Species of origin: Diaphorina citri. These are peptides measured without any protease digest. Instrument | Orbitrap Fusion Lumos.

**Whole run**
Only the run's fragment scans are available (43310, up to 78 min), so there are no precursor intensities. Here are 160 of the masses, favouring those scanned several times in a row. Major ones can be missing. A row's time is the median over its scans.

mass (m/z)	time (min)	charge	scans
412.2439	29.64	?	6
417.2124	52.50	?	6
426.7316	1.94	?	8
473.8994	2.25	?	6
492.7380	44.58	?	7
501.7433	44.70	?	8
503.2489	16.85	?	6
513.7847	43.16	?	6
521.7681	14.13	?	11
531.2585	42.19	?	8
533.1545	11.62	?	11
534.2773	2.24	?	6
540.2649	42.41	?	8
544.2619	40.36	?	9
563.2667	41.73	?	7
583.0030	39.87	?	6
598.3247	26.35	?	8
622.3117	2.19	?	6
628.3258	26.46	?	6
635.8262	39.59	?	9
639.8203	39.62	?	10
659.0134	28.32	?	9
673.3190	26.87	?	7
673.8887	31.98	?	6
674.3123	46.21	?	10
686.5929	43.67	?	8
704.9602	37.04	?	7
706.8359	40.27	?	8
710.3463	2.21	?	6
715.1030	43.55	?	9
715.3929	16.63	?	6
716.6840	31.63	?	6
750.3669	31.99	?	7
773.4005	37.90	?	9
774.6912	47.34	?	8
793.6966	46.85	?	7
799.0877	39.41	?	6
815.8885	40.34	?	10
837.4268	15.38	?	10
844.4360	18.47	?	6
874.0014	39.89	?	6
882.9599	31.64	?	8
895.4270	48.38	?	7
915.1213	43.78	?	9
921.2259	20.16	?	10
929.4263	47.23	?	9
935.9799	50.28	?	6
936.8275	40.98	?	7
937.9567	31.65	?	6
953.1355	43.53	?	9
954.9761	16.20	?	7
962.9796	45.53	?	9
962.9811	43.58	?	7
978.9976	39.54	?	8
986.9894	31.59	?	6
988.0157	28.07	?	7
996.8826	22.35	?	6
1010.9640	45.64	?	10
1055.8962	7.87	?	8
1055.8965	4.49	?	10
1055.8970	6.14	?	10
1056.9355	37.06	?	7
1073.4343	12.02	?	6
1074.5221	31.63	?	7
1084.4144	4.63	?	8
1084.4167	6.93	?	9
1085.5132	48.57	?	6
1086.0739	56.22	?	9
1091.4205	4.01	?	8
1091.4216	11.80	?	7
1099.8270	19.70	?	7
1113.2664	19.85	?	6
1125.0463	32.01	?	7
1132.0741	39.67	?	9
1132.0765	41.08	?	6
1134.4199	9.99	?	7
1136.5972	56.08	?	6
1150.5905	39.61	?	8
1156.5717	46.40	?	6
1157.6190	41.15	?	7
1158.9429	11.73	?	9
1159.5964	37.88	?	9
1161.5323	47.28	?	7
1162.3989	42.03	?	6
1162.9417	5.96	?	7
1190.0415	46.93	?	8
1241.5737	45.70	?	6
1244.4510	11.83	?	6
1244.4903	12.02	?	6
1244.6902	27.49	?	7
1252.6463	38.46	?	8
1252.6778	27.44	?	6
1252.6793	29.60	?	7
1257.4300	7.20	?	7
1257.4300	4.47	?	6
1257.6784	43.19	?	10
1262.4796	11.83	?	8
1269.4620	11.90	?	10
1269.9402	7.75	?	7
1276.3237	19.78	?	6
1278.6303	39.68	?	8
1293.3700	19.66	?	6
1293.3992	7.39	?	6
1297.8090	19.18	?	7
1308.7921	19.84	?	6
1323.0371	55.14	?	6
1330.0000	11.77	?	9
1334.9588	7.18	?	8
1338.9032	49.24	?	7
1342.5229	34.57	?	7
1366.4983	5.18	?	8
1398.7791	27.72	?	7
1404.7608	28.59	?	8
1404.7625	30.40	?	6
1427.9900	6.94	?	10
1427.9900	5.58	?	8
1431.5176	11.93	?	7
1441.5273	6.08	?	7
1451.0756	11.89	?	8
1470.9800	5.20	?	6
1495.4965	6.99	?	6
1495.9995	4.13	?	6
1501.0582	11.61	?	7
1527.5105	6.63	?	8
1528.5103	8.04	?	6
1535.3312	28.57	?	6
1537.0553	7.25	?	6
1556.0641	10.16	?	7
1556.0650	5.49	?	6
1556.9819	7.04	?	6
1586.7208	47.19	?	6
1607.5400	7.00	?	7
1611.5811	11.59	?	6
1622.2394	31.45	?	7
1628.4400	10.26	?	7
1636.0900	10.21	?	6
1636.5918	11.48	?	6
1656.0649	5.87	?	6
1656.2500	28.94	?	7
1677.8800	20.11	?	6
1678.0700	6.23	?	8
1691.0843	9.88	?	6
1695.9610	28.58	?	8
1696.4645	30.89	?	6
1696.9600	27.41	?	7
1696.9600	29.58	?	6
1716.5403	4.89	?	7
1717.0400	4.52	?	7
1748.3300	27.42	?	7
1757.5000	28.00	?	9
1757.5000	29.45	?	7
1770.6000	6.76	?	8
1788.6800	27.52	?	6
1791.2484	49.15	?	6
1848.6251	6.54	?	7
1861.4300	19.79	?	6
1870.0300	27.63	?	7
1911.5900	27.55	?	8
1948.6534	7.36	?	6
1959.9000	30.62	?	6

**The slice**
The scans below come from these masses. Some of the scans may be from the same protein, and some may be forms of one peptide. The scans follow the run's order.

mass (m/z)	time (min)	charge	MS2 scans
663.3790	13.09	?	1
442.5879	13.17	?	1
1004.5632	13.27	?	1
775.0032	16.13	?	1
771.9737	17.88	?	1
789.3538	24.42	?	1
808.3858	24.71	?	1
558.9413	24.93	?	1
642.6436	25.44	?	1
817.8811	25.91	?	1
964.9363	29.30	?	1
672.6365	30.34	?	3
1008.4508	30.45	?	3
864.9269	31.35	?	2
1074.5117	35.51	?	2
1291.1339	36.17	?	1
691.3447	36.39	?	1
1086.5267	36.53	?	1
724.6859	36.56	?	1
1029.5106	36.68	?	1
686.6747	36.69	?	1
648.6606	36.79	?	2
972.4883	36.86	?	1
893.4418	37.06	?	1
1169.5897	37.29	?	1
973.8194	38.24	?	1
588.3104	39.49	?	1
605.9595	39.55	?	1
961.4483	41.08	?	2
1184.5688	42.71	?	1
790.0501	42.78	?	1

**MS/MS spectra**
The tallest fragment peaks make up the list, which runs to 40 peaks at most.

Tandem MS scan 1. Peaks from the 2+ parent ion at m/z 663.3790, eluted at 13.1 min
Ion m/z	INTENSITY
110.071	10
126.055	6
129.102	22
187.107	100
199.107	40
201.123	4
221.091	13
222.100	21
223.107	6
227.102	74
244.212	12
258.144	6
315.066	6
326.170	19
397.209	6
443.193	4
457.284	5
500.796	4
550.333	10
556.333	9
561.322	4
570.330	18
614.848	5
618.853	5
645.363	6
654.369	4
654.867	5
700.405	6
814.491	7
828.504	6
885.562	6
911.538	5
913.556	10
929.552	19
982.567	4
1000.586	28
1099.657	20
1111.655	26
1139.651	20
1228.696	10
Candidate: PEVATKRKASAPA (99%)
Peak labels:
| m/z | ion |
|---|---|
| 187.107 | y2 |
| 227.102 | b2 |
| 199.107 | a2 |
| 1000.586 | y10 |
| 1111.655 | a11 |
| 1099.657 | y11 |
| 1139.651 | b11 |
| 929.552 | y9 |
| 326.170 | b3 |
| 570.330 | b11 2+ |
| 1228.696 | y12 |
| 550.333 | y11 2+ |
| 828.504 | y8 |
| 397.209 | b4 |
| 258.144 | y3 |
| 700.405 | y7 |
| 618.853 | b12 2+ |
| 614.848 | y12 2+ |
| 911.538 | y9-H2O |
| 457.284 | internal ATKR |
| 654.867 | precursor-NH3 2+ |
| 654.369 | precursor-H2O 2+ |
| 500.796 | y10 2+ |
| 982.567 | y10-H2O |
| 561.322 | b11-H2O 2+ |

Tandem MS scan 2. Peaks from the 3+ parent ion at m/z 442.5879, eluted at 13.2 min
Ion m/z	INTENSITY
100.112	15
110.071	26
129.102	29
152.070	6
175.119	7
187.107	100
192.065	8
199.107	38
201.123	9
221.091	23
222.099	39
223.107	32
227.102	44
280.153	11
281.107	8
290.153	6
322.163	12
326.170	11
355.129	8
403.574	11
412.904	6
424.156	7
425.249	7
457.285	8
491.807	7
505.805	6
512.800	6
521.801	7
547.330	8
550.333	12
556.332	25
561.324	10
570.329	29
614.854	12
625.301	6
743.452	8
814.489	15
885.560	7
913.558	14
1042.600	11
Same neutral mass as scan 1, at another charge and at about the same time. Recurring here: that scan's b2, b3, b11 2+, y2, y11 2+ and y12 2+.
Candidate: PEVATKRKASAPA (90%)
Peak labels:
| m/z | ion |
|---|---|
| 187.107 | y2 |
| 227.102 | b2 |
| 199.107 | a2 |
| 570.329 | b11 2+ |
| 614.854 | y12 2+ |
| 550.333 | y11 2+ |
| 326.170 | b3 |
| 561.324 | b11-H2O 2+ |
| 457.285 | internal ATKR |

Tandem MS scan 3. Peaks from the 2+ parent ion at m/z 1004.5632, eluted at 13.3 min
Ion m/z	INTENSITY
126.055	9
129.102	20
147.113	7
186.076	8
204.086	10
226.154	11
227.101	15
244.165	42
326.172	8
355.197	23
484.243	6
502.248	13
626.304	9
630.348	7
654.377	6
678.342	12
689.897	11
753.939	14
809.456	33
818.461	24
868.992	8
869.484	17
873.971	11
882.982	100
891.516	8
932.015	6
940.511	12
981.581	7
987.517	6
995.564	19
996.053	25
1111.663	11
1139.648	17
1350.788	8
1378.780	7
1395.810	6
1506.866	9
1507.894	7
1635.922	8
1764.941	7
Compared with scan 1, the neutral mass is about 682.37 Da heavier. The peaks in common include that scan's b2, b3 and b11. Moved by the same mass, divided by the ion's charge: scan 1's y2 to 869.484 (y8 here), y3 to 940.511 (y9 here), y11 2+ to 891.516 (y17 2+ here).
Candidate: PEVATKRKASAPAAKEEPK (99%)
Peak labels:
| m/z | ion |
|---|---|
| 882.982 | b17 2+ |
| 244.165 | y2 |
| 809.456 | b16-H2O 2+ |
| 996.053 | precursor-NH3 2+ |
| 818.461 | b16 2+ |
| 355.197 | y3-H2O |
| 129.102 | y1-H2O |
| 995.564 | precursor-H2O 2+ |
| 869.484 | y8 |
| 1139.648 | b11 |
| 227.101 | b2 |
| 753.939 | b15 2+ |
| 502.248 | y4 |
| 940.511 | y9 |
| 226.154 | y2-H2O |
| 1111.663 | a11 |
| 873.971 | b17-H2O 2+ |
| 689.897 | b14 2+ |
| 1506.866 | b15 |
| 326.172 | b3 |
| 1635.922 | b16 |
| 1350.788 | a14 |
| 891.516 | y17 2+ |
| 630.348 | y5 |
| 1378.780 | b14 |
| 981.581 | b9 |
| 1764.941 | b17 |
| 147.113 | y1 |
| 484.243 | y4-H2O |
| 654.377 | b13 2+ |

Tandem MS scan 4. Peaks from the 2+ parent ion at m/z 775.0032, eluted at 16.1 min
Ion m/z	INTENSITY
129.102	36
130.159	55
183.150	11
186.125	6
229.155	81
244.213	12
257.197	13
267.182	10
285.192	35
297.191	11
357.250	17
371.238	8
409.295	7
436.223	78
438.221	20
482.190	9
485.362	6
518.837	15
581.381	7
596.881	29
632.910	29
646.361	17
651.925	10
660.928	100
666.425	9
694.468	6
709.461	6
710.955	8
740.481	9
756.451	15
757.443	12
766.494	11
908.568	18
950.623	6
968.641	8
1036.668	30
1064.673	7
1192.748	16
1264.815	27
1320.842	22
Candidate: KGVPAKLQKGGKKPL (99%)
Peak labels:
| m/z | ion |
|---|---|
| 660.928 | b13 2+ |
| 229.155 | y2 |
| 285.192 | b3 |
| 1036.668 | a11 |
| 596.881 | b12 2+ |
| 632.910 | y12 2+ |
| 1264.815 | y12 |
| 1320.842 | b13 |
| 357.250 | y3 |
| 1192.748 | b12 |
| 257.197 | a3 |
| 297.191 | internal PAK |
| 766.494 | precursor-NH3 2+ |
| 267.182 | b3-H2O |
| 651.925 | b13-H2O 2+ |
| 968.641 | y9 |
| 371.238 | internal KGGK |
| 710.955 | y14 2+ |
| 581.381 | b6 |
| 1064.673 | b11 |
| 186.125 | b2 |
| 950.623 | b9 |
| 709.461 | b14 2+ |
| 694.468 | b7 |

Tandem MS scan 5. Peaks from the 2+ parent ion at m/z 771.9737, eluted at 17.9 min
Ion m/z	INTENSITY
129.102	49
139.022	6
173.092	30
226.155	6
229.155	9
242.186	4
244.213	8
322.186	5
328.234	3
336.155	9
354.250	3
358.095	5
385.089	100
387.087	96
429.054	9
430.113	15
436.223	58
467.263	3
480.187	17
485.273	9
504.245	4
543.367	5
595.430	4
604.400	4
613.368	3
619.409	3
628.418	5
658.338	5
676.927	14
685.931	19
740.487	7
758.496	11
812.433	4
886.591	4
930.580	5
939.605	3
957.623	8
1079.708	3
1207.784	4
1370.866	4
Candidate: DGIKAKPKKLKYPG (90%)
Peak labels:
| m/z | ion |
|---|---|
| 173.092 | y2 |
| 685.931 | b12 2+ |
| 676.927 | b12-H2O 2+ |
| 336.155 | y3 |
| 485.273 | b5 |
| 930.580 | y8 |
| 1370.866 | b12 |
| 1207.784 | b11 |
| 604.400 | b11 2+ |
| 467.263 | b5-H2O |
| 613.368 | b6 |
| 1079.708 | b10 |

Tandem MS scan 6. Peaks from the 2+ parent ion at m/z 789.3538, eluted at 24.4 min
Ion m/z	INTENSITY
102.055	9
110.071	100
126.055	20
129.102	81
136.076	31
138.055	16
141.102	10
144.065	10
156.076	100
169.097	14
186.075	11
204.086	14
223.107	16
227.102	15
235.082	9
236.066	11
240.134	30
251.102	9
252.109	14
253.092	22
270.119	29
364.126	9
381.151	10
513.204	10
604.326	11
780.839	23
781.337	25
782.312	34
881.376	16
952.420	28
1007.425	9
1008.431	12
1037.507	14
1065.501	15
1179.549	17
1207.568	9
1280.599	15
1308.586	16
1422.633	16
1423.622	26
Candidate: SYMREDVALNENH (99%)
Peak labels:
| m/z | ion |
|---|---|
| 110.071 | immonium H |
| 156.076 | y1 |
| 782.312 | b6 |
| 136.076 | immonium Y |
| 270.119 | y2 |
| 952.420 | b8 |
| 781.337 | precursor-NH3 2+ iso1 |
| 780.839 | precursor-NH3 2+ |
| 253.092 | y2-NH3 |
| 1179.549 | b10 |
| 1308.586 | b11 |
| 1422.633 | b12 |
| 223.107 | a2 |
| 881.376 | b7 |
| 1280.599 | a11 |
| 1065.501 | b9 |
| 1037.507 | a9 |
| 252.109 | y2-H2O |
| 513.204 | y4 |
| 381.151 | y3-H2O |
| 251.102 | b2 |
| 102.055 | immonium E |

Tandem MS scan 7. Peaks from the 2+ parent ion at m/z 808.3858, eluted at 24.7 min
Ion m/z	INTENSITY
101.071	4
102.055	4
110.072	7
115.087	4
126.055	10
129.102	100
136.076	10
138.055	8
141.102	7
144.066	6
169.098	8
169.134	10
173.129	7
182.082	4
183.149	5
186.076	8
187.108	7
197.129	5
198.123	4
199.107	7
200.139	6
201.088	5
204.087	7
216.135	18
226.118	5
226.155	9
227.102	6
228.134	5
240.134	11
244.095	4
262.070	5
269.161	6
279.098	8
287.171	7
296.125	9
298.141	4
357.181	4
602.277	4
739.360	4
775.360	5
Candidate: SKAEADQFKESVNY (90%)
Peak labels:
| m/z | ion |
|---|---|
| 216.135 | b2 |
| 136.076 | immonium Y |
| 296.125 | y2 |
| 279.098 | y2-NH3 |
| 287.171 | b3 |
| 199.107 | b2-NH3 |
| 269.161 | b3-H2O |
| 182.082 | y1 |
| 739.360 | y6 |
| 198.123 | b2-H2O |
| 102.055 | immonium E |
| 602.277 | b6 |
| 101.071 | immonium Q |

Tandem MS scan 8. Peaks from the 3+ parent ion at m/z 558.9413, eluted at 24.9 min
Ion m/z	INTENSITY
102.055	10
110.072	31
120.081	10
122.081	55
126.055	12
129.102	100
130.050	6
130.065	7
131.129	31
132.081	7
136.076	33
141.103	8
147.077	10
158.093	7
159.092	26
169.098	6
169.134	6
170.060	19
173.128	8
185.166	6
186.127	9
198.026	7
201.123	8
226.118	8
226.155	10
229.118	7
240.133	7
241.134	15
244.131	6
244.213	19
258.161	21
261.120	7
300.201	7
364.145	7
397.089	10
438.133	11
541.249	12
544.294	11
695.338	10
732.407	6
Candidate: WVNADDLEKNKTNQ (90%)
Peak labels:
| m/z | ion |
|---|---|
| 159.092 | immonium W |
| 258.161 | a2 |
| 102.055 | immonium E |
| 695.338 | y12 2+ |
| 147.077 | y1 |
| 261.120 | y2 |
| 130.050 | y1-NH3 |
| 732.407 | y6 |

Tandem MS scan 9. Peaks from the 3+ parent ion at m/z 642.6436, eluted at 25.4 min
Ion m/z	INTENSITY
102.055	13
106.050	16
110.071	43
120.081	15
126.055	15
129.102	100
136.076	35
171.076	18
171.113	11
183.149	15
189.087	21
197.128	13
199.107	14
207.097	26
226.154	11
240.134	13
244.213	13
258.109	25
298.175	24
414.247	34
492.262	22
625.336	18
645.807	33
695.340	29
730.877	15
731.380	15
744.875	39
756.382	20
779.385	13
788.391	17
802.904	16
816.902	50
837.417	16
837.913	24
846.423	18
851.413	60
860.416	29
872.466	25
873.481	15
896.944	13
Candidate: REKEAEEFRDVVSGSTS (99%)
Peak labels:
| m/z | ion |
|---|---|
| 851.413 | b15-H2O 2+ |
| 816.902 | b14 2+ |
| 744.875 | b12 2+ |
| 414.247 | b3 |
| 645.807 | b10 2+ |
| 695.340 | b11 2+ |
| 860.416 | b15 2+ |
| 207.097 | y2 |
| 189.087 | y2-H2O |
| 788.391 | b13 2+ |
| 106.050 | y1 |
| 120.081 | immonium F |
| 779.385 | b13-H2O 2+ |
| 102.055 | immonium E |

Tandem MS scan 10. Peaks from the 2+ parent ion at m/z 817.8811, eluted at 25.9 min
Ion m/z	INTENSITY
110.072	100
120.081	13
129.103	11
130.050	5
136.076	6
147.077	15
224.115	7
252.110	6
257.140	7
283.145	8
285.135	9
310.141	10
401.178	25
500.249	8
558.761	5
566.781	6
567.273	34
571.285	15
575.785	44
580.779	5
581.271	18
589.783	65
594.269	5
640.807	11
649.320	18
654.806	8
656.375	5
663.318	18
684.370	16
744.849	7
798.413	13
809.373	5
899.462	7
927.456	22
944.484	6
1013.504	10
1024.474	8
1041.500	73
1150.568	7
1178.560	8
Candidate: REDVALNENHFYQ (99%)
Peak labels:
| m/z | ion |
|---|---|
| 110.072 | immonium H |
| 1041.500 | b9 |
| 589.783 | b10 2+ |
| 401.178 | b3 |
| 927.456 | b8 |
| 663.318 | b11 2+ |
| 581.271 | b10-NH3 2+ |
| 684.370 | b6 |
| 147.077 | y1 |
| 571.285 | b5 |
| 798.413 | b7 |
| 120.081 | immonium F |
| 310.141 | y2 |
| 1013.504 | a9 |
| 285.135 | internal HF |
| 500.249 | b4 |
| 1024.474 | b9-NH3 |
| 1178.560 | b10 |
| 654.806 | b11-NH3 2+ |
| 224.115 | internal NH-CO |
| 1150.568 | a10 |
| 899.462 | a8 |
| 744.849 | b12 2+ |
| 257.140 | internal HF-CO |
| 136.076 | immonium Y |
| 252.110 | internal NH |
| 656.375 | a6 |
| 809.373 | precursor-NH3 2+ |
| 580.779 | b10-H2O 2+ |
| 594.269 | y4 |
| 130.050 | y1-NH3 |

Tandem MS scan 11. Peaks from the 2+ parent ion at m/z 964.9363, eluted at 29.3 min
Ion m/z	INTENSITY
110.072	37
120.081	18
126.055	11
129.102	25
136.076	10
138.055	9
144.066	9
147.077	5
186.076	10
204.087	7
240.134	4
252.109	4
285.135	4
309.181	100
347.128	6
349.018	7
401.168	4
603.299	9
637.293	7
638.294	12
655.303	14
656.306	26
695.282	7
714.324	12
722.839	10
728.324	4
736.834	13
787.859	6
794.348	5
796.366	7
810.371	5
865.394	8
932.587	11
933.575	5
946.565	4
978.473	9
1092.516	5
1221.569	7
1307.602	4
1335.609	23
Against scan 10, the neutral mass is about 294.11 Da heavier. Recurring here: that scan's y1. Moved by the same mass: that scan's b3 to 695.282 (b5 here), b4 to 794.348 (b6 here), b5 to 865.394 (b7 here), b6 to 978.473 (b8 here), b7 to 1092.516 (b9 here).
Candidate: YMREDVALNENHFYQ (99%)
Peak labels:
| m/z | ion |
|---|---|
| 110.072 | immonium H |
| 1335.609 | b11 |
| 120.081 | immonium F |
| 736.834 | b12 2+ |
| 136.076 | immonium Y |
| 978.473 | b8 |
| 865.394 | b7 |
| 695.282 | b5 |
| 1221.569 | b10 |
| 1092.516 | b9 |
| 810.371 | b13 2+ |
| 147.077 | y1 |
| 794.348 | b6 |
| 1307.602 | a11 |
| 728.324 | b12-NH3 2+ |

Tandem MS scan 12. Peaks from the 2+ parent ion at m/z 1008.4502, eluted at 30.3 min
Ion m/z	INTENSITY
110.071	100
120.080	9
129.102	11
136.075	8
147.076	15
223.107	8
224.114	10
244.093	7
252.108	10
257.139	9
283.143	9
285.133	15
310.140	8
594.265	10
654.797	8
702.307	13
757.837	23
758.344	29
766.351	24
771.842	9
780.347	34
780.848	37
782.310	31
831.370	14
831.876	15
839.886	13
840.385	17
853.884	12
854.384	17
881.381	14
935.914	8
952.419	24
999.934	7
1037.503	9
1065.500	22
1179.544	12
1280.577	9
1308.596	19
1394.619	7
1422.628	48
Relative to scan 11, this peptide measures about 87.03 Da heavier. Shared peaks include that scan's y1. Moved by the same mass: scan 11's b5 to 782.310 (b6 here), b6 to 881.381 (b7 here), b7 to 952.419 (b8 here), b8 to 1065.500 (b9 here), b9 to 1179.544 (b10 here).
Candidate: SYMREDVALNENHFYQ (99%)
Peak labels:
| m/z | ion |
|---|---|
| 110.071 | immonium H |
| 1422.628 | b12 |
| 780.848 | b13 2+ iso1 |
| 780.347 | b13 2+ |
| 782.310 | b6 |
| 952.419 | b8 |
| 1065.500 | b9 |
| 1308.596 | b11 |
| 854.384 | b14 2+ iso1 |
| 147.076 | y1 |
| 285.133 | internal HF |
| 881.381 | b7 |
| 853.884 | b14 2+ |
| 1179.544 | b10 |
| 252.108 | internal NH |
| 224.114 | internal NH-CO |
| 594.265 | y4 |
| 257.139 | internal HF-CO |
| 120.080 | immonium F |
| 1037.503 | a9 |
| 310.140 | y2 |
| 223.107 | a2 |
| 136.075 | immonium Y |
| 654.797 | b11 2+ |
| 999.934 | precursor-NH3 2+ |
| 244.093 | internal NE |

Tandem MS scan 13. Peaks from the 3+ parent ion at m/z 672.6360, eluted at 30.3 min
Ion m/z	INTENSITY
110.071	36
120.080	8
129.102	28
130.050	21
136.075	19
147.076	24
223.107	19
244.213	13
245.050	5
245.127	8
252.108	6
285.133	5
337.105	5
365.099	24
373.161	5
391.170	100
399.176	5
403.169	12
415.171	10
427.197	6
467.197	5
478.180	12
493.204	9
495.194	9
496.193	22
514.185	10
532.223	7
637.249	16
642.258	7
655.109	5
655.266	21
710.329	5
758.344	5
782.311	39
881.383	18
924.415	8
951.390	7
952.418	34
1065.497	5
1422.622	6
Same neutral mass as scan 12, in a different charge state and at about the same time. Recurring here: scan 12's b6, b7, b8, b9, b12 and y1.
Candidate: SYMREDVALNENHFYQ (90%)
Peak labels:
| m/z | ion |
|---|---|
| 782.311 | b6 |
| 110.071 | immonium H |
| 952.418 | b8 |
| 147.076 | y1 |
| 130.050 | y1-NH3 |
| 223.107 | a2 |
| 136.075 | immonium Y |
| 881.383 | b7 |
| 495.194 | internal NENH |
| 120.080 | immonium F |
| 924.415 | a8 |
| 951.390 | y7 |
| 1422.622 | b12 |
| 1065.497 | b9 |
| 467.197 | y7-H2O 2+ |
| 399.176 | internal NHF |

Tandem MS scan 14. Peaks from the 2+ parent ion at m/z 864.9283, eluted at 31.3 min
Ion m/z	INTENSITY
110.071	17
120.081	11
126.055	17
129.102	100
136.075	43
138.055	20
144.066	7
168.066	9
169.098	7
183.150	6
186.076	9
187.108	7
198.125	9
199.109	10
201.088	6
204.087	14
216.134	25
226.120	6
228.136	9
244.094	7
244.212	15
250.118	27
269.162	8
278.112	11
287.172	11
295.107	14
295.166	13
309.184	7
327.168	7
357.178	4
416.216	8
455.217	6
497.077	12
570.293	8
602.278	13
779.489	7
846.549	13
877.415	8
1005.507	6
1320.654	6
Against scan 7, the neutral mass is about 113.09 Da heavier. The peaks in common include scan 7's b2, b3 and b6. Moved by the same mass: scan 7's y1 to 295.166 (y2 here).
Candidate: SKAEADQFKESVNYL (99%)
Peak labels:
| m/z | ion |
|---|---|
| 136.075 | immonium Y |
| 216.134 | b2 |
| 295.166 | y2 |
| 602.278 | b6 |
| 287.172 | b3 |
| 120.081 | immonium F |
| 199.109 | b2-NH3 |
| 198.125 | b2-H2O |
| 269.162 | b3-H2O |
| 416.216 | b4 |
| 877.415 | b8 |
| 1005.507 | b9 |
| 1320.654 | b12 |

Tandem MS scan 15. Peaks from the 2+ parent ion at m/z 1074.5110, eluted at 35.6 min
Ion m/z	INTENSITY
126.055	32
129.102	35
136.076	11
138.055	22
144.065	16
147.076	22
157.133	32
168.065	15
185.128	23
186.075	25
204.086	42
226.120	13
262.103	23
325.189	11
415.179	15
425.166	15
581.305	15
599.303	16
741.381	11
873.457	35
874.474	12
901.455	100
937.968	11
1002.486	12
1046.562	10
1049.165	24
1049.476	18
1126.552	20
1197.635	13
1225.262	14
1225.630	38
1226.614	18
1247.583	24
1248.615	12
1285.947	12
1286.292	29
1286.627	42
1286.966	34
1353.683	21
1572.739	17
Candidate: LERMSNGLPQVQQIEYDQ (90%)
Peak labels:
| m/z | ion |
|---|---|
| 901.455 | b8 |
| 1225.630 | b11 |
| 873.457 | a8 |
| 1247.583 | y10 |
| 262.103 | y2 |
| 147.076 | y1 |
| 1353.683 | b12 |
| 1126.552 | b10 |
| 599.303 | b5-H2O |
| 581.305 | internal PQVQQ |
| 425.166 | y3 |
| 1197.635 | a11 |
| 741.381 | b13 2+ |
| 136.076 | immonium Y |
| 325.189 | internal PQV |

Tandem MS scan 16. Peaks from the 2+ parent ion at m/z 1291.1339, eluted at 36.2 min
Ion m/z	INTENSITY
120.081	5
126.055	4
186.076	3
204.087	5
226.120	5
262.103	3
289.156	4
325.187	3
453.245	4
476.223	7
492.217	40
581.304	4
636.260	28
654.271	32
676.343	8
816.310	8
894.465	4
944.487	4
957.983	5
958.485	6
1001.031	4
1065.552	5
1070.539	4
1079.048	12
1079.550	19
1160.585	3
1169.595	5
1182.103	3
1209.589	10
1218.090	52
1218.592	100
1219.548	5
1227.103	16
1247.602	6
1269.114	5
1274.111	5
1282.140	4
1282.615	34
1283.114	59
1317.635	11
Compared with scan 15, the neutral mass is about 433.25 Da heavier. The peaks in common include scan 15's y2 and y10. Moved by the same mass, divided by the ion's charge: scan 15's b13 2+ to 957.983 (b16 2+ here).
Candidate: RYNLERMSNGLPQVQQIEYDQ (90%)
Peak labels:
| m/z | ion |
|---|---|
| 1218.592 | b20 2+ iso1 |
| 1283.114 | precursor-NH3 2+ iso1 |
| 1218.090 | b20 2+ |
| 1282.615 | precursor-NH3 2+ |
| 1079.550 | b18 2+ iso1 |
| 1079.048 | b18 2+ |
| 1317.635 | b11-NH3 |
| 1209.589 | b20-NH3 2+ |
| 676.343 | b5 |
| 958.485 | b16 2+ iso1 |
| 1247.602 | y10 |
| 957.983 | b16 2+ |
| 581.304 | internal PQVQQ |
| 1070.539 | b18-NH3 2+ |
| 453.245 | internal PQVQ |
| 1160.585 | b19 2+ |
| 325.187 | internal PQV |
| 262.103 | y2 |

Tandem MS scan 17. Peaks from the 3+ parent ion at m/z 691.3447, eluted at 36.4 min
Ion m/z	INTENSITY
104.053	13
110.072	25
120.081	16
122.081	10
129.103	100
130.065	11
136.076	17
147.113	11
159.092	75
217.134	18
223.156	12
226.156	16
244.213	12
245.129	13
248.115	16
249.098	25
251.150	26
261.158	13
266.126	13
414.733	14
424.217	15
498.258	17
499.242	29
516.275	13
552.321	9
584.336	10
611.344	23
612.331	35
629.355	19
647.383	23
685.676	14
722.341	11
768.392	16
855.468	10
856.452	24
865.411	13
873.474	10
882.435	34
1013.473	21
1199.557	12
Candidate: QHIHLPFWMNSEKYNK (99%)
Peak labels:
| m/z | ion |
|---|---|
| 129.103 | y1-H2O |
| 159.092 | immonium W |
| 612.331 | b5-NH3 |
| 882.435 | y7 |
| 499.242 | b4-NH3 |
| 251.150 | internal HI |
| 110.072 | immonium H |
| 249.098 | b2-NH3 |
| 856.452 | b7-NH3 |
| 611.344 | b5-H2O |
| 1013.473 | y8 |
| 629.355 | b5 |
| 217.134 | internal PF-CO |
| 498.258 | b4-H2O |
| 136.076 | immonium Y |
| 120.081 | immonium F |
| 248.115 | b2-H2O |
| 768.392 | y6 |
| 424.217 | y3 |
| 685.676 | precursor-NH3 3+ |
| 245.129 | internal PF |
| 104.053 | immonium M |
| 516.275 | b4 |
| 865.411 | y7-NH3 |
| 266.126 | b2 |
| 261.158 | y2 |
| 223.156 | internal HI-CO |
| 1199.557 | y9 |
| 722.341 | y11 2+ |
| 147.113 | y1 |
| 873.474 | b7 |
| 855.468 | b7-H2O |
| 552.321 | y4 |

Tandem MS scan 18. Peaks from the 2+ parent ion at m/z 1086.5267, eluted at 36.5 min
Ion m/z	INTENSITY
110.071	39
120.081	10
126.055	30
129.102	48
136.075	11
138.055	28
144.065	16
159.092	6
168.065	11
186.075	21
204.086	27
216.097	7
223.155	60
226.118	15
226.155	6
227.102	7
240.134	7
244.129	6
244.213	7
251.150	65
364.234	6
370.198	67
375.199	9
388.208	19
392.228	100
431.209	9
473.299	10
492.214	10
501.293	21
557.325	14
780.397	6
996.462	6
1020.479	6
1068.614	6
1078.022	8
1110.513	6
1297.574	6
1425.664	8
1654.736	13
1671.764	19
Candidate: HIHLPFWMNSEKYNKNN (99%)
Peak labels:
| m/z | ion |
|---|---|
| 370.198 | b3-H2O |
| 251.150 | b2 |
| 223.155 | a2 |
| 110.071 | immonium H |
| 501.293 | b4 |
| 1671.764 | y13 |
| 388.208 | b3 |
| 1654.736 | y13-NH3 |
| 136.075 | immonium Y |
| 473.299 | a4 |
| 120.081 | immonium F |
| 375.199 | y3 |
| 431.209 | internal PFW |
| 1078.022 | precursor-NH3 2+ |
| 364.234 | internal IHL |
| 1020.479 | b16 2+ |
| 1110.513 | y9 |
| 780.397 | y6 |
| 996.462 | y8 |
| 159.092 | immonium W |

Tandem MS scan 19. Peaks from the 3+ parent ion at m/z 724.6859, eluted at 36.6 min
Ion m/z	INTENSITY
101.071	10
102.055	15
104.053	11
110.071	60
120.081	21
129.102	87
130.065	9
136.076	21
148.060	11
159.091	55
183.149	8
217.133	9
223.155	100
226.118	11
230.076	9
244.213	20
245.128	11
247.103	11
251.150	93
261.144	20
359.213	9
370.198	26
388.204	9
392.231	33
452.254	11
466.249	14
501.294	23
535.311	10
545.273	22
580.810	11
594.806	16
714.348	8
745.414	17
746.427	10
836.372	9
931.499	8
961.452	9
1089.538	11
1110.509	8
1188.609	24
The same neutral mass as scan 18, at another charge and at about the same time. Recurring here: scan 18's b2, b3, b4 and y9.
Candidate: HIHLPFWMNSEKYNKNN (99%)
Peak labels:
| m/z | ion |
|---|---|
| 223.155 | a2 |
| 251.150 | b2 |
| 110.071 | immonium H |
| 159.091 | immonium W |
| 370.198 | b3-H2O |
| 501.294 | b4 |
| 136.076 | immonium Y |
| 120.081 | immonium F |
| 745.414 | b6 |
| 102.055 | immonium E |
| 466.249 | b7 2+ |
| 104.053 | immonium M |
| 245.128 | y4 2+ |
| 247.103 | y2 |
| 230.076 | y2-NH3 |
| 836.372 | y13 2+ |
| 388.204 | b3 |
| 961.452 | y15 2+ |
| 931.499 | b7 |
| 1110.509 | y9 |

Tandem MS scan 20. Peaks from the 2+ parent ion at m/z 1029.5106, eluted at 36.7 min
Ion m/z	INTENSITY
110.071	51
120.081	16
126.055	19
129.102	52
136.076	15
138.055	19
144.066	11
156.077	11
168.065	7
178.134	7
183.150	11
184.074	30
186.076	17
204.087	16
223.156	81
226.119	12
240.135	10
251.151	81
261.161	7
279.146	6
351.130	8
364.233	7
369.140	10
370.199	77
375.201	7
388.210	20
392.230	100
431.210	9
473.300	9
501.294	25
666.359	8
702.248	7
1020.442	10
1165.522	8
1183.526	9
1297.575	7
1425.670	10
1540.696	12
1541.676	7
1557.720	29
Compared with scan 19, this peptide measures about 114.03 Da lighter. The peaks in common include that scan's b2, b3 and b4.
Candidate: HIHLPFWMNSEKYNKN (90%)
Peak labels:
| m/z | ion |
|---|---|
| 251.151 | b2 |
| 223.156 | a2 |
| 370.199 | b3-H2O |
| 110.071 | immonium H |
| 1557.720 | y12 |
| 501.294 | b4 |
| 388.210 | b3 |
| 120.081 | immonium F |
| 136.076 | immonium Y |
| 1540.696 | y12-NH3 |
| 431.210 | internal PFW |
| 473.300 | a4 |
| 666.359 | y5 |
| 364.233 | internal IHL |
| 375.201 | y3 |

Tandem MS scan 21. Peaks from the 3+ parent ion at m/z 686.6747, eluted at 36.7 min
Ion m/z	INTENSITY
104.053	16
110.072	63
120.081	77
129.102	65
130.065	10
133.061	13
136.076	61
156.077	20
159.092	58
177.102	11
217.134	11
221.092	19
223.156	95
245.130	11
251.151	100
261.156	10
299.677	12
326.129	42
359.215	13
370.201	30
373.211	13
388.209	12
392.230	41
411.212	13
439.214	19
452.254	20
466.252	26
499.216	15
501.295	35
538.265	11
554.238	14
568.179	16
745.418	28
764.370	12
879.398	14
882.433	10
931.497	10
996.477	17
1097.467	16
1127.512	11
The same neutral mass as scan 20, in a different charge state and at about the same time. The peaks in common include scan 20's b2, b3 and b4.
Candidate: HIHLPFWMNSEKYNKN (99%)
Peak labels:
| m/z | ion |
|---|---|
| 251.151 | b2 |
| 223.156 | a2 |
| 120.081 | immonium F |
| 110.072 | immonium H |
| 136.076 | immonium Y |
| 159.092 | immonium W |
| 501.295 | b4 |
| 370.201 | b3-H2O |
| 745.418 | b6 |
| 466.252 | b7 2+ |
| 996.477 | y8 |
| 104.053 | immonium M |
| 133.061 | y1 |
| 373.211 | b6 2+ |
| 388.209 | b3 |
| 299.677 | b5 2+ |
| 1127.512 | y9 |
| 538.265 | y4 |
| 217.134 | internal PF-CO |
| 245.130 | internal PF |
| 261.156 | y2 |
| 882.433 | y7 |
| 931.497 | b7 |

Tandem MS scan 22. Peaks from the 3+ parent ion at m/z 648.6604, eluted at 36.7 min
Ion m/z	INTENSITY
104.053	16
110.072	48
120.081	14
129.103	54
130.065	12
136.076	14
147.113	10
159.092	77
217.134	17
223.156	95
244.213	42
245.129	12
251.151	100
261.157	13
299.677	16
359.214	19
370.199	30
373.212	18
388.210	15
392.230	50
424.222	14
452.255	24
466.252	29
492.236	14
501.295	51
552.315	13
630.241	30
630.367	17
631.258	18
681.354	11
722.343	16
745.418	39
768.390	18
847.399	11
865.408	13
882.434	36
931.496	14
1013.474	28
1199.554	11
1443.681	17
Compared with scan 21, the neutral mass is about 114.04 Da lighter. Shared peaks include that scan's b2, b3, b4, b5 2+, b6, b6 2+, b7 and b7 2+. Shifted by that mass: that scan's y2 to 147.113 (y1 here), y4 to 424.222 (y3 here), y7 to 768.390 (y6 here), y8 to 882.434 (y7 here), y9 to 1013.474 (y8 here).
Candidate: HIHLPFWMNSEKYNK (99%)
Peak labels:
| m/z | ion |
|---|---|
| 251.151 | b2 |
| 223.156 | a2 |
| 159.092 | immonium W |
| 129.103 | y1-H2O |
| 501.295 | b4 |
| 110.072 | immonium H |
| 745.418 | b6 |
| 882.434 | y7 |
| 370.199 | b3-H2O |
| 466.252 | b7 2+ |
| 1013.474 | y8 |
| 373.212 | b6 2+ |
| 768.390 | y6 |
| 1443.681 | y11 |
| 217.134 | internal PF-CO |
| 104.053 | immonium M |
| 722.343 | y11 2+ |
| 299.677 | b5 2+ |
| 388.210 | b3 |
| 424.222 | y3 |
| 136.076 | immonium Y |
| 120.081 | immonium F |
| 931.496 | b7 |
| 552.315 | y4 |
| 261.157 | y2 |
| 865.408 | y7-NH3 |
| 245.129 | internal PF |
| 681.354 | y5 |
| 1199.554 | y9 |
| 147.113 | y1 |

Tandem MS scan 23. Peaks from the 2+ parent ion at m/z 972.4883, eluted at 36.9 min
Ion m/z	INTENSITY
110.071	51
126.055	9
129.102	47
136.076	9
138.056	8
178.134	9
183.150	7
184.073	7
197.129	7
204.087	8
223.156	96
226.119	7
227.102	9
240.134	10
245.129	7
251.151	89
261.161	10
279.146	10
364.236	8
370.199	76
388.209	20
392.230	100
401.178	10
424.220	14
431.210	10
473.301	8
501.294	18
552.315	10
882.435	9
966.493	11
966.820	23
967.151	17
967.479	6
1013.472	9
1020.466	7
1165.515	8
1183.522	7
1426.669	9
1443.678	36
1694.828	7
The same neutral mass as scan 22, at another charge and at about the same time. Recurring here: scan 22's b2, b3, b4, y3, y4, y7, y8 and y11.
Candidate: HIHLPFWMNSEKYNK (99%)
Peak labels:
| m/z | ion |
|---|---|
| 223.156 | a2 |
| 251.151 | b2 |
| 370.199 | b3-H2O |
| 110.071 | immonium H |
| 129.102 | y1-H2O |
| 1443.678 | y11 |
| 388.209 | b3 |
| 501.294 | b4 |
| 424.220 | y3 |
| 431.210 | internal PFW |
| 552.315 | y4 |
| 136.076 | immonium Y |
| 1013.472 | y8 |
| 882.435 | y7 |
| 473.301 | a4 |
| 364.236 | internal IHL |
| 245.129 | internal PF |

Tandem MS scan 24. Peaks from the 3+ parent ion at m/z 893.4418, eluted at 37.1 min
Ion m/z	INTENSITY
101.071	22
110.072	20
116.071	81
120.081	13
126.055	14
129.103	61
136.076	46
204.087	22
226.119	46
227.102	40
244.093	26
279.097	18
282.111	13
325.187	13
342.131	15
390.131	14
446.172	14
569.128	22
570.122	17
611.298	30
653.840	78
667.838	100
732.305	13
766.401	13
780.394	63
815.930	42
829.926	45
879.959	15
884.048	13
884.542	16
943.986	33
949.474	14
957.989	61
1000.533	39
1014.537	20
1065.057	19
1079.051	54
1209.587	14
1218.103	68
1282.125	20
Relative to scan 16, the neutral mass is about 97.05 Da heavier. Recurring here: scan 16's b16 2+, b18 2+ and b20 2+.
Candidate: RYNLERMSNGLPQVQQIEYDQP (90%)
Peak labels:
| m/z | ion |
|---|---|
| 667.838 | b11 2+ |
| 116.071 | y1 |
| 1218.103 | b20 2+ |
| 780.394 | b13 2+ |
| 957.989 | b16 2+ |
| 1079.051 | b18 2+ |
| 226.119 | y2-H2O |
| 136.076 | immonium Y |
| 829.926 | b14 2+ |
| 227.102 | y2-NH3 |
| 611.298 | b10 2+ |
| 244.093 | internal DQ |
| 101.071 | immonium Q |
| 1014.537 | b17 2+ |
| 1282.125 | b21 2+ |
| 279.097 | internal YD |
| 342.131 | y3-NH3 |
| 1209.587 | b20-NH3 2+ |
| 949.474 | b16-NH3 2+ |
| 325.187 | internal PQV |

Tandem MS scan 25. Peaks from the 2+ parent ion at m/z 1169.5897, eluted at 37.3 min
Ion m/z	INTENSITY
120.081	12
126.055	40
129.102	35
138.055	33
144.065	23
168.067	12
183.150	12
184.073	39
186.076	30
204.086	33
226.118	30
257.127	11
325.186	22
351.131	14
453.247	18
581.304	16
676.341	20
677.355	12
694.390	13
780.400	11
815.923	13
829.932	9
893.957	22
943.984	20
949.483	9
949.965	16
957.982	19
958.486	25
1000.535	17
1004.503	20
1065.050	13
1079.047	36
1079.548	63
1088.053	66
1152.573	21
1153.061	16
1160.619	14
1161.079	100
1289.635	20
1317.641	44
Compared with scan 16, this peptide measures about 243.09 Da lighter. Shared peaks include scan 16's b5, b16 2+ and b18 2+. Moved by the same mass: that scan's y10 to 1004.503 (y8 here).
Candidate: RYNLERMSNGLPQVQQIEY (90%)
Peak labels:
| m/z | ion |
|---|---|
| 1161.079 | precursor-NH3 2+ |
| 1079.548 | b18 2+ iso1 |
| 1317.641 | b11-NH3 |
| 1079.047 | b18 2+ |
| 958.486 | b16 2+ iso1 |
| 893.957 | b15 2+ |
| 325.186 | internal PQV |
| 676.341 | b5 |
| 1004.503 | y8 |
| 957.982 | b16 2+ |
| 453.247 | internal PQVQ |
| 581.304 | internal PQVQQ |
| 694.390 | internal PQVQQI |
| 829.932 | b14 2+ |

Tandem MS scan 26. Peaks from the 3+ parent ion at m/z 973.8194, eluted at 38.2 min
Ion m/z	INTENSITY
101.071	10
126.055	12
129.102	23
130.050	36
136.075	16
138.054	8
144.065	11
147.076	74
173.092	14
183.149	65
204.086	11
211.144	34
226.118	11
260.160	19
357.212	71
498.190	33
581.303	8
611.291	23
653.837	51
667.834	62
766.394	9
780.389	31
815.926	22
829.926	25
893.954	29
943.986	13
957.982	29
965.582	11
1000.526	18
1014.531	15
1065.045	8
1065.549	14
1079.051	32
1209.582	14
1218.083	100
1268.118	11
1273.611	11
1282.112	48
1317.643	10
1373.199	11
Relative to scan 24, this peptide measures about 241.13 Da heavier. Shared peaks include that scan's b11 2+, b13 2+, b14 2+, b16 2+, b17 2+, b18 2+, b20 2+ and b21 2+. Moved by the same mass: that scan's y1 to 357.212 (y3 here).
Candidate: RYNLERMSNGLPQVQQIEYDQPIQ (99%)
Peak labels:
| m/z | ion |
|---|---|
| 1218.083 | b20 2+ |
| 147.076 | y1 |
| 357.212 | y3 |
| 183.149 | internal LP-CO |
| 667.834 | b11 2+ |
| 1282.112 | b21 2+ |
| 130.050 | y1-NH3 |
| 211.144 | internal LP |
| 1079.051 | b18 2+ |
| 780.389 | b13 2+ |
| 893.954 | b15 2+ |
| 957.982 | b16 2+ |
| 829.926 | b14 2+ |
| 611.291 | b10 2+ |
| 260.160 | y2 |
| 136.075 | immonium Y |
| 1014.531 | b17 2+ |
| 1209.582 | b20-NH3 2+ |
| 226.118 | internal PQ |
| 1273.611 | b21-NH3 2+ |
| 1317.643 | b11-NH3 |
| 101.071 | immonium Q |
| 581.303 | internal PQVQQ |

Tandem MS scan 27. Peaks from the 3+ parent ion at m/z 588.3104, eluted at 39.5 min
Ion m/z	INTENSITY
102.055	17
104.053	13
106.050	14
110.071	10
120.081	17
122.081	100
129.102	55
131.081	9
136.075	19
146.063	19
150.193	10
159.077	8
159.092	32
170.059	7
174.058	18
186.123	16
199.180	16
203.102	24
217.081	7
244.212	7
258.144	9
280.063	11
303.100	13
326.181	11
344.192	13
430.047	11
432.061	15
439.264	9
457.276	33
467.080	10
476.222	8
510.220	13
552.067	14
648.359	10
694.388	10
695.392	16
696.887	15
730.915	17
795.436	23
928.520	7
Candidate: [+42.0106]-MEAFLRTGKLGKDAPS (90%)
Peak labels:
| m/z | ion |
|---|---|
| 203.102 | y2 |
| 795.436 | y15 2+ |
| 146.063 | a1 |
| 174.058 | b1 |
| 102.055 | immonium E |
| 730.915 | y14 2+ |
| 120.081 | immonium F |
| 695.392 | y13 2+ |
| 106.050 | y1 |
| 104.053 | immonium M |
| 303.100 | b2 |

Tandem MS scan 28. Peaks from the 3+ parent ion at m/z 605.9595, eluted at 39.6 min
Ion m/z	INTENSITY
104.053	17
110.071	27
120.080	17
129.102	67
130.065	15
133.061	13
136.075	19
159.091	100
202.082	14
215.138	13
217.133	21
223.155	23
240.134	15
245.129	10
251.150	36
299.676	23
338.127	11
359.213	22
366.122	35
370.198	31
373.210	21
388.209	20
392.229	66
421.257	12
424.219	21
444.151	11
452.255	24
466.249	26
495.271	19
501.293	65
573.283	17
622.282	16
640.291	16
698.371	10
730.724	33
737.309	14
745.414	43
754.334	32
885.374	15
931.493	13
Relative to scan 22, this peptide measures about 128.10 Da lighter. The peaks in common include scan 22's b2, b3, b4, b5 2+, b6, b6 2+, b7 and b7 2+. Shifted by that mass: scan 22's y4 to 424.219 (y3 here), y6 to 640.291 (y5 here), y7 to 754.334 (y6 here), y8 to 885.374 (y7 here).
Candidate: HIHLPFWMNSEKYN (99%)
Peak labels:
| m/z | ion |
|---|---|
| 159.091 | immonium W |
| 501.293 | b4 |
| 745.414 | b6 |
| 251.150 | b2 |
| 754.334 | y6 |
| 370.198 | b3-H2O |
| 110.071 | immonium H |
| 466.249 | b7 2+ |
| 299.676 | b5 2+ |
| 223.155 | a2 |
| 424.219 | y3 |
| 217.133 | internal PF-CO |
| 373.210 | b6 2+ |
| 388.209 | b3 |
| 136.075 | immonium Y |
| 495.271 | internal HLPF |
| 120.080 | immonium F |
| 104.053 | immonium M |
| 640.291 | y5 |
| 622.282 | y5-H2O |
| 885.374 | y7 |
| 202.082 | internal NS |
| 737.309 | y6-NH3 |
| 133.061 | y1 |
| 931.493 | b7 |
| 245.129 | internal PF |

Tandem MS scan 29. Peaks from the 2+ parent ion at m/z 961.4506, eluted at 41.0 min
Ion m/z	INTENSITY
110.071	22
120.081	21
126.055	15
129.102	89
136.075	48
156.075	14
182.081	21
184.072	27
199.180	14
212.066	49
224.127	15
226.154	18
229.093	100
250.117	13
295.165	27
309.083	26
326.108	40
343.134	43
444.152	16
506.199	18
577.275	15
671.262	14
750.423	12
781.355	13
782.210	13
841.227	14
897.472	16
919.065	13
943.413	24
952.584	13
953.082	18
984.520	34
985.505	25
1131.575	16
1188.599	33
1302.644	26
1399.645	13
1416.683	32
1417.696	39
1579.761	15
Candidate: NNNYNNGFSFRGEILY (99%)
Peak labels:
| m/z | ion |
|---|---|
| 229.093 | b2 |
| 212.066 | b2-NH3 |
| 136.075 | immonium Y |
| 343.134 | b3 |
| 326.108 | b3-NH3 |
| 1417.696 | y12 iso1 |
| 984.520 | y8 |
| 1188.599 | y10 |
| 1416.683 | y12 |
| 295.165 | y2 |
| 1302.644 | y11 |
| 120.081 | immonium F |
| 182.081 | y1 |
| 506.199 | b4 |
| 897.472 | y7 |
| 1131.575 | y9 |
| 1579.761 | y13 |
| 1399.645 | y12-NH3 |
| 750.423 | y6 |

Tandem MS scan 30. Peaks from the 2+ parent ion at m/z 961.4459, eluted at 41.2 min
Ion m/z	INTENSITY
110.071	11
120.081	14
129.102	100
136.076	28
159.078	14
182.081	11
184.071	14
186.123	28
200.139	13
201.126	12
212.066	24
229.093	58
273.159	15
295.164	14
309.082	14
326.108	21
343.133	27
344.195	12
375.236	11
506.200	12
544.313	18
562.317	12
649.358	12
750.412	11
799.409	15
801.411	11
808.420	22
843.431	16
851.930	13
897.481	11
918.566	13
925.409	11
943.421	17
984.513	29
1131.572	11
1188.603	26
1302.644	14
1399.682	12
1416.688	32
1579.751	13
Same precursor as scan 29 and at about the same time. Recurring here: that scan's y6, y7, y8, y9, y10, y11, y12 and y13.
Candidate: NNNYNNGFSFRGEILY (99%)
Peak labels:
| m/z | ion |
|---|---|
| 229.093 | b2 |
| 1416.688 | y12 |
| 984.513 | y8 |
| 136.076 | immonium Y |
| 343.133 | b3 |
| 1188.603 | y10 |
| 212.066 | b2-NH3 |
| 326.108 | b3-NH3 |
| 1302.644 | y11 |
| 120.081 | immonium F |
| 295.164 | y2 |
| 1579.751 | y13 |
| 506.200 | b4 |
| 1131.572 | y9 |
| 182.081 | y1 |
| 750.412 | y6 |
| 897.481 | y7 |

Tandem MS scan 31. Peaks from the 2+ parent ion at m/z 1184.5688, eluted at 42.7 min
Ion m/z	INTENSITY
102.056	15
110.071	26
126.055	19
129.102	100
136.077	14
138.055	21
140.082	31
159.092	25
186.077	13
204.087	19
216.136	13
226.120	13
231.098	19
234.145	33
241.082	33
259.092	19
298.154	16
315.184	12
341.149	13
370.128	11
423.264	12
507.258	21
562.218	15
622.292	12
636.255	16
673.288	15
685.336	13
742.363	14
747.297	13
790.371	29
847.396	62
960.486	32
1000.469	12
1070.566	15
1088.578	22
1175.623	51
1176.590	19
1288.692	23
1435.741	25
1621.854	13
Candidate: SGTSNDGQWFLSKLGPADSWKS (99%)
Peak labels:
| m/z | ion |
|---|---|
| 847.396 | y8 |
| 1175.623 | y11 |
| 234.145 | y2 |
| 960.486 | y9 |
| 790.371 | y7 |
| 159.092 | immonium W |
| 1435.741 | y13 |
| 1288.692 | y12 |
| 1088.578 | y10 |
| 507.258 | y4 |
| 562.218 | b6 |
| 1070.566 | y10-H2O |
| 685.336 | internal PADSWK |
| 747.297 | b8 |
| 226.120 | internal GPA |
| 1621.854 | y14 |
| 216.136 | y2-H2O |
| 341.149 | internal GPAD |
| 622.292 | y5 |
| 315.184 | internal WK |

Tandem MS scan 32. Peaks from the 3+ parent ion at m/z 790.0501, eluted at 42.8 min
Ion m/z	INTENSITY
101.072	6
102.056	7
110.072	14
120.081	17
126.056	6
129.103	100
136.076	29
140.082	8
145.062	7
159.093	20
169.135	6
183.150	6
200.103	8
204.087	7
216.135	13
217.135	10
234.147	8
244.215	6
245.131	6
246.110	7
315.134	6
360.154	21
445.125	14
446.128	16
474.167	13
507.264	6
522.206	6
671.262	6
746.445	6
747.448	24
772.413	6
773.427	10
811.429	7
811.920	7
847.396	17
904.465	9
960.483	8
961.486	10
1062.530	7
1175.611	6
The same neutral mass as scan 31, at another charge and at about the same time. Shared peaks include scan 31's y2, y4, y8, y9 and y11.
Candidate: SGTSNDGQWFLSKLGPADSWKS (90%)
Peak labels:
| m/z | ion |
|---|---|
| 360.154 | internal GTSN |
| 159.093 | immonium W |
| 120.081 | immonium F |
| 847.396 | y8 |
| 216.135 | y2-H2O |
| 961.486 | y17 2+ |
| 234.147 | y2 |
| 960.483 | y9 |
| 811.429 | y14 2+ |
| 246.110 | b3 |
| 145.062 | b2 |
| 315.134 | b4-H2O |
| 1175.611 | y11 |
| 245.131 | y4-H2O 2+ |
| 507.264 | y4 |
| 101.072 | immonium Q |

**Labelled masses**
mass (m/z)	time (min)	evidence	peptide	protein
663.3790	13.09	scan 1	PEVATKRKASAPA	Histone H1-II-like (A0A1S3D8U5)
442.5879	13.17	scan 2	PEVATKRKASAPA	Histone H1-II-like (A0A1S3D8U5)
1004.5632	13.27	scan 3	PEVATKRKASAPAAKEEPK	Histone H1-II-like (A0A1S3D8U5)
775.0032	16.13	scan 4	KGVPAKLQKGGKKPL	Histone H1-III isoform X1 (A0A1S4ECN3)
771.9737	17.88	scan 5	DGIKAKPKKLKYPG	Histone H1-II-like (A0A1S3D8U5)
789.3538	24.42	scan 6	SYMREDVALNENH	Allergen Cr-PI (A0A1S4EI64)
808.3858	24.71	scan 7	SKAEADQFKESVNY	Uncharacterized protein LOC103517373 isoform X1 (A0A1S3DF03)
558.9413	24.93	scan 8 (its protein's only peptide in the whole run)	WVNADDLEKNKTNQ	NADH dehydrogenase [ubiquinone] 1 alpha subcomplex subunit 11 (A0A1S3CWM4) (rests on one peptide)
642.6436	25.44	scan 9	REKEAEEFRDVVSGSTS	NADH dehydrogenase [ubiquinone] 1 beta subcomplex subunit 5, mitochondrial (A0A3Q0IS94)
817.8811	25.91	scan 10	REDVALNENHFYQ	Allergen Cr-PI (A0A1S4EI64)
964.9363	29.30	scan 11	YMREDVALNENHFYQ	Allergen Cr-PI (A0A1S4EI64)
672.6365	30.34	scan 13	SYMREDVALNENHFYQ	Allergen Cr-PI (A0A1S4EI64)
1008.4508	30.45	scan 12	SYMREDVALNENHFYQ	Allergen Cr-PI (A0A1S4EI64)
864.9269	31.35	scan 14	SKAEADQFKESVNYL	Uncharacterized protein LOC103517373 isoform X1 (A0A1S3DF03)
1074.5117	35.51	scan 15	LERMSNGLPQVQQIEYDQ	Allergen Cr-PI (A0A1S4EI64)
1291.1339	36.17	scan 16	RYNLERMSNGLPQVQQIEYDQ	Allergen Cr-PI (A0A1S4EI64)
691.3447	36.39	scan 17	QHIHLPFWMNSEKYNK	Allergen Cr-PI (A0A1S4EI64)
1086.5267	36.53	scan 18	HIHLPFWMNSEKYNKNN	Allergen Cr-PI (A0A1S4EI64)
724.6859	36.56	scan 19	HIHLPFWMNSEKYNKNN	Allergen Cr-PI (A0A1S4EI64)
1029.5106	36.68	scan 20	HIHLPFWMNSEKYNKN	Allergen Cr-PI (A0A1S4EI64)
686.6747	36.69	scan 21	HIHLPFWMNSEKYNKN	Allergen Cr-PI (A0A1S4EI64)
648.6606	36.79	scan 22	HIHLPFWMNSEKYNK	Allergen Cr-PI (A0A1S4EI64)
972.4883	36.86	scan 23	HIHLPFWMNSEKYNK	Allergen Cr-PI (A0A1S4EI64)
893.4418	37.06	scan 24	RYNLERMSNGLPQVQQIEYDQP	Allergen Cr-PI (A0A1S4EI64)
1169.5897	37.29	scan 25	RYNLERMSNGLPQVQQIEY	Allergen Cr-PI (A0A1S4EI64)
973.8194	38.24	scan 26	RYNLERMSNGLPQVQQIEYDQPIQ	Allergen Cr-PI (A0A1S4EI64)
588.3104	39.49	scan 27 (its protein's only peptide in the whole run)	[+42.0106]-MEAFLRTGKLGKDAPS	Replication factor C subunit 2 (A0A1S4E9F1) (rests on one peptide)
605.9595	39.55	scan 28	HIHLPFWMNSEKYN	Allergen Cr-PI (A0A1S4EI64)
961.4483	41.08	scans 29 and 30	NNNYNNGFSFRGEILY	Allergen Cr-PI (A0A1S4EI64)
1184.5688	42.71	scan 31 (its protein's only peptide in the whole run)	SGTSNDGQWFLSKLGPADSWKS	Uncharacterized protein LOC103522153 (A0A1S3DNT3) (rests on one peptide)
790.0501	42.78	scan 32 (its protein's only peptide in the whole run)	SGTSNDGQWFLSKLGPADSWKS	Uncharacterized protein LOC103522153 (A0A1S3DNT3) (rests on one peptide)

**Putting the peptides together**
- Scans 1, 2, 3 and 5: 3 peptides of Histone H1-II-like (LOC103513761, A0A1S3D8U5). These scans cover residues 2-20 and 63-76 of its 96 residues.
- Scans 6, 10, 11, 12, 13, 15, 16, 17, 18, 19, 20, 21, 22, 23, 24, 25, 26, 28, 29 and 30: 15 peptides of Allergen Cr-PI (LOC103514781, A0A1S4EI64). These scans cover residues 221-253, 362-377 and 386-409 of its 1078 residues.
- Scans 7 and 14: 2 peptides of Uncharacterized protein LOC103517373 isoform X1 (LOC103517373, A0A1S3DF03). These scans cover residues 66-80 of its 172 residues.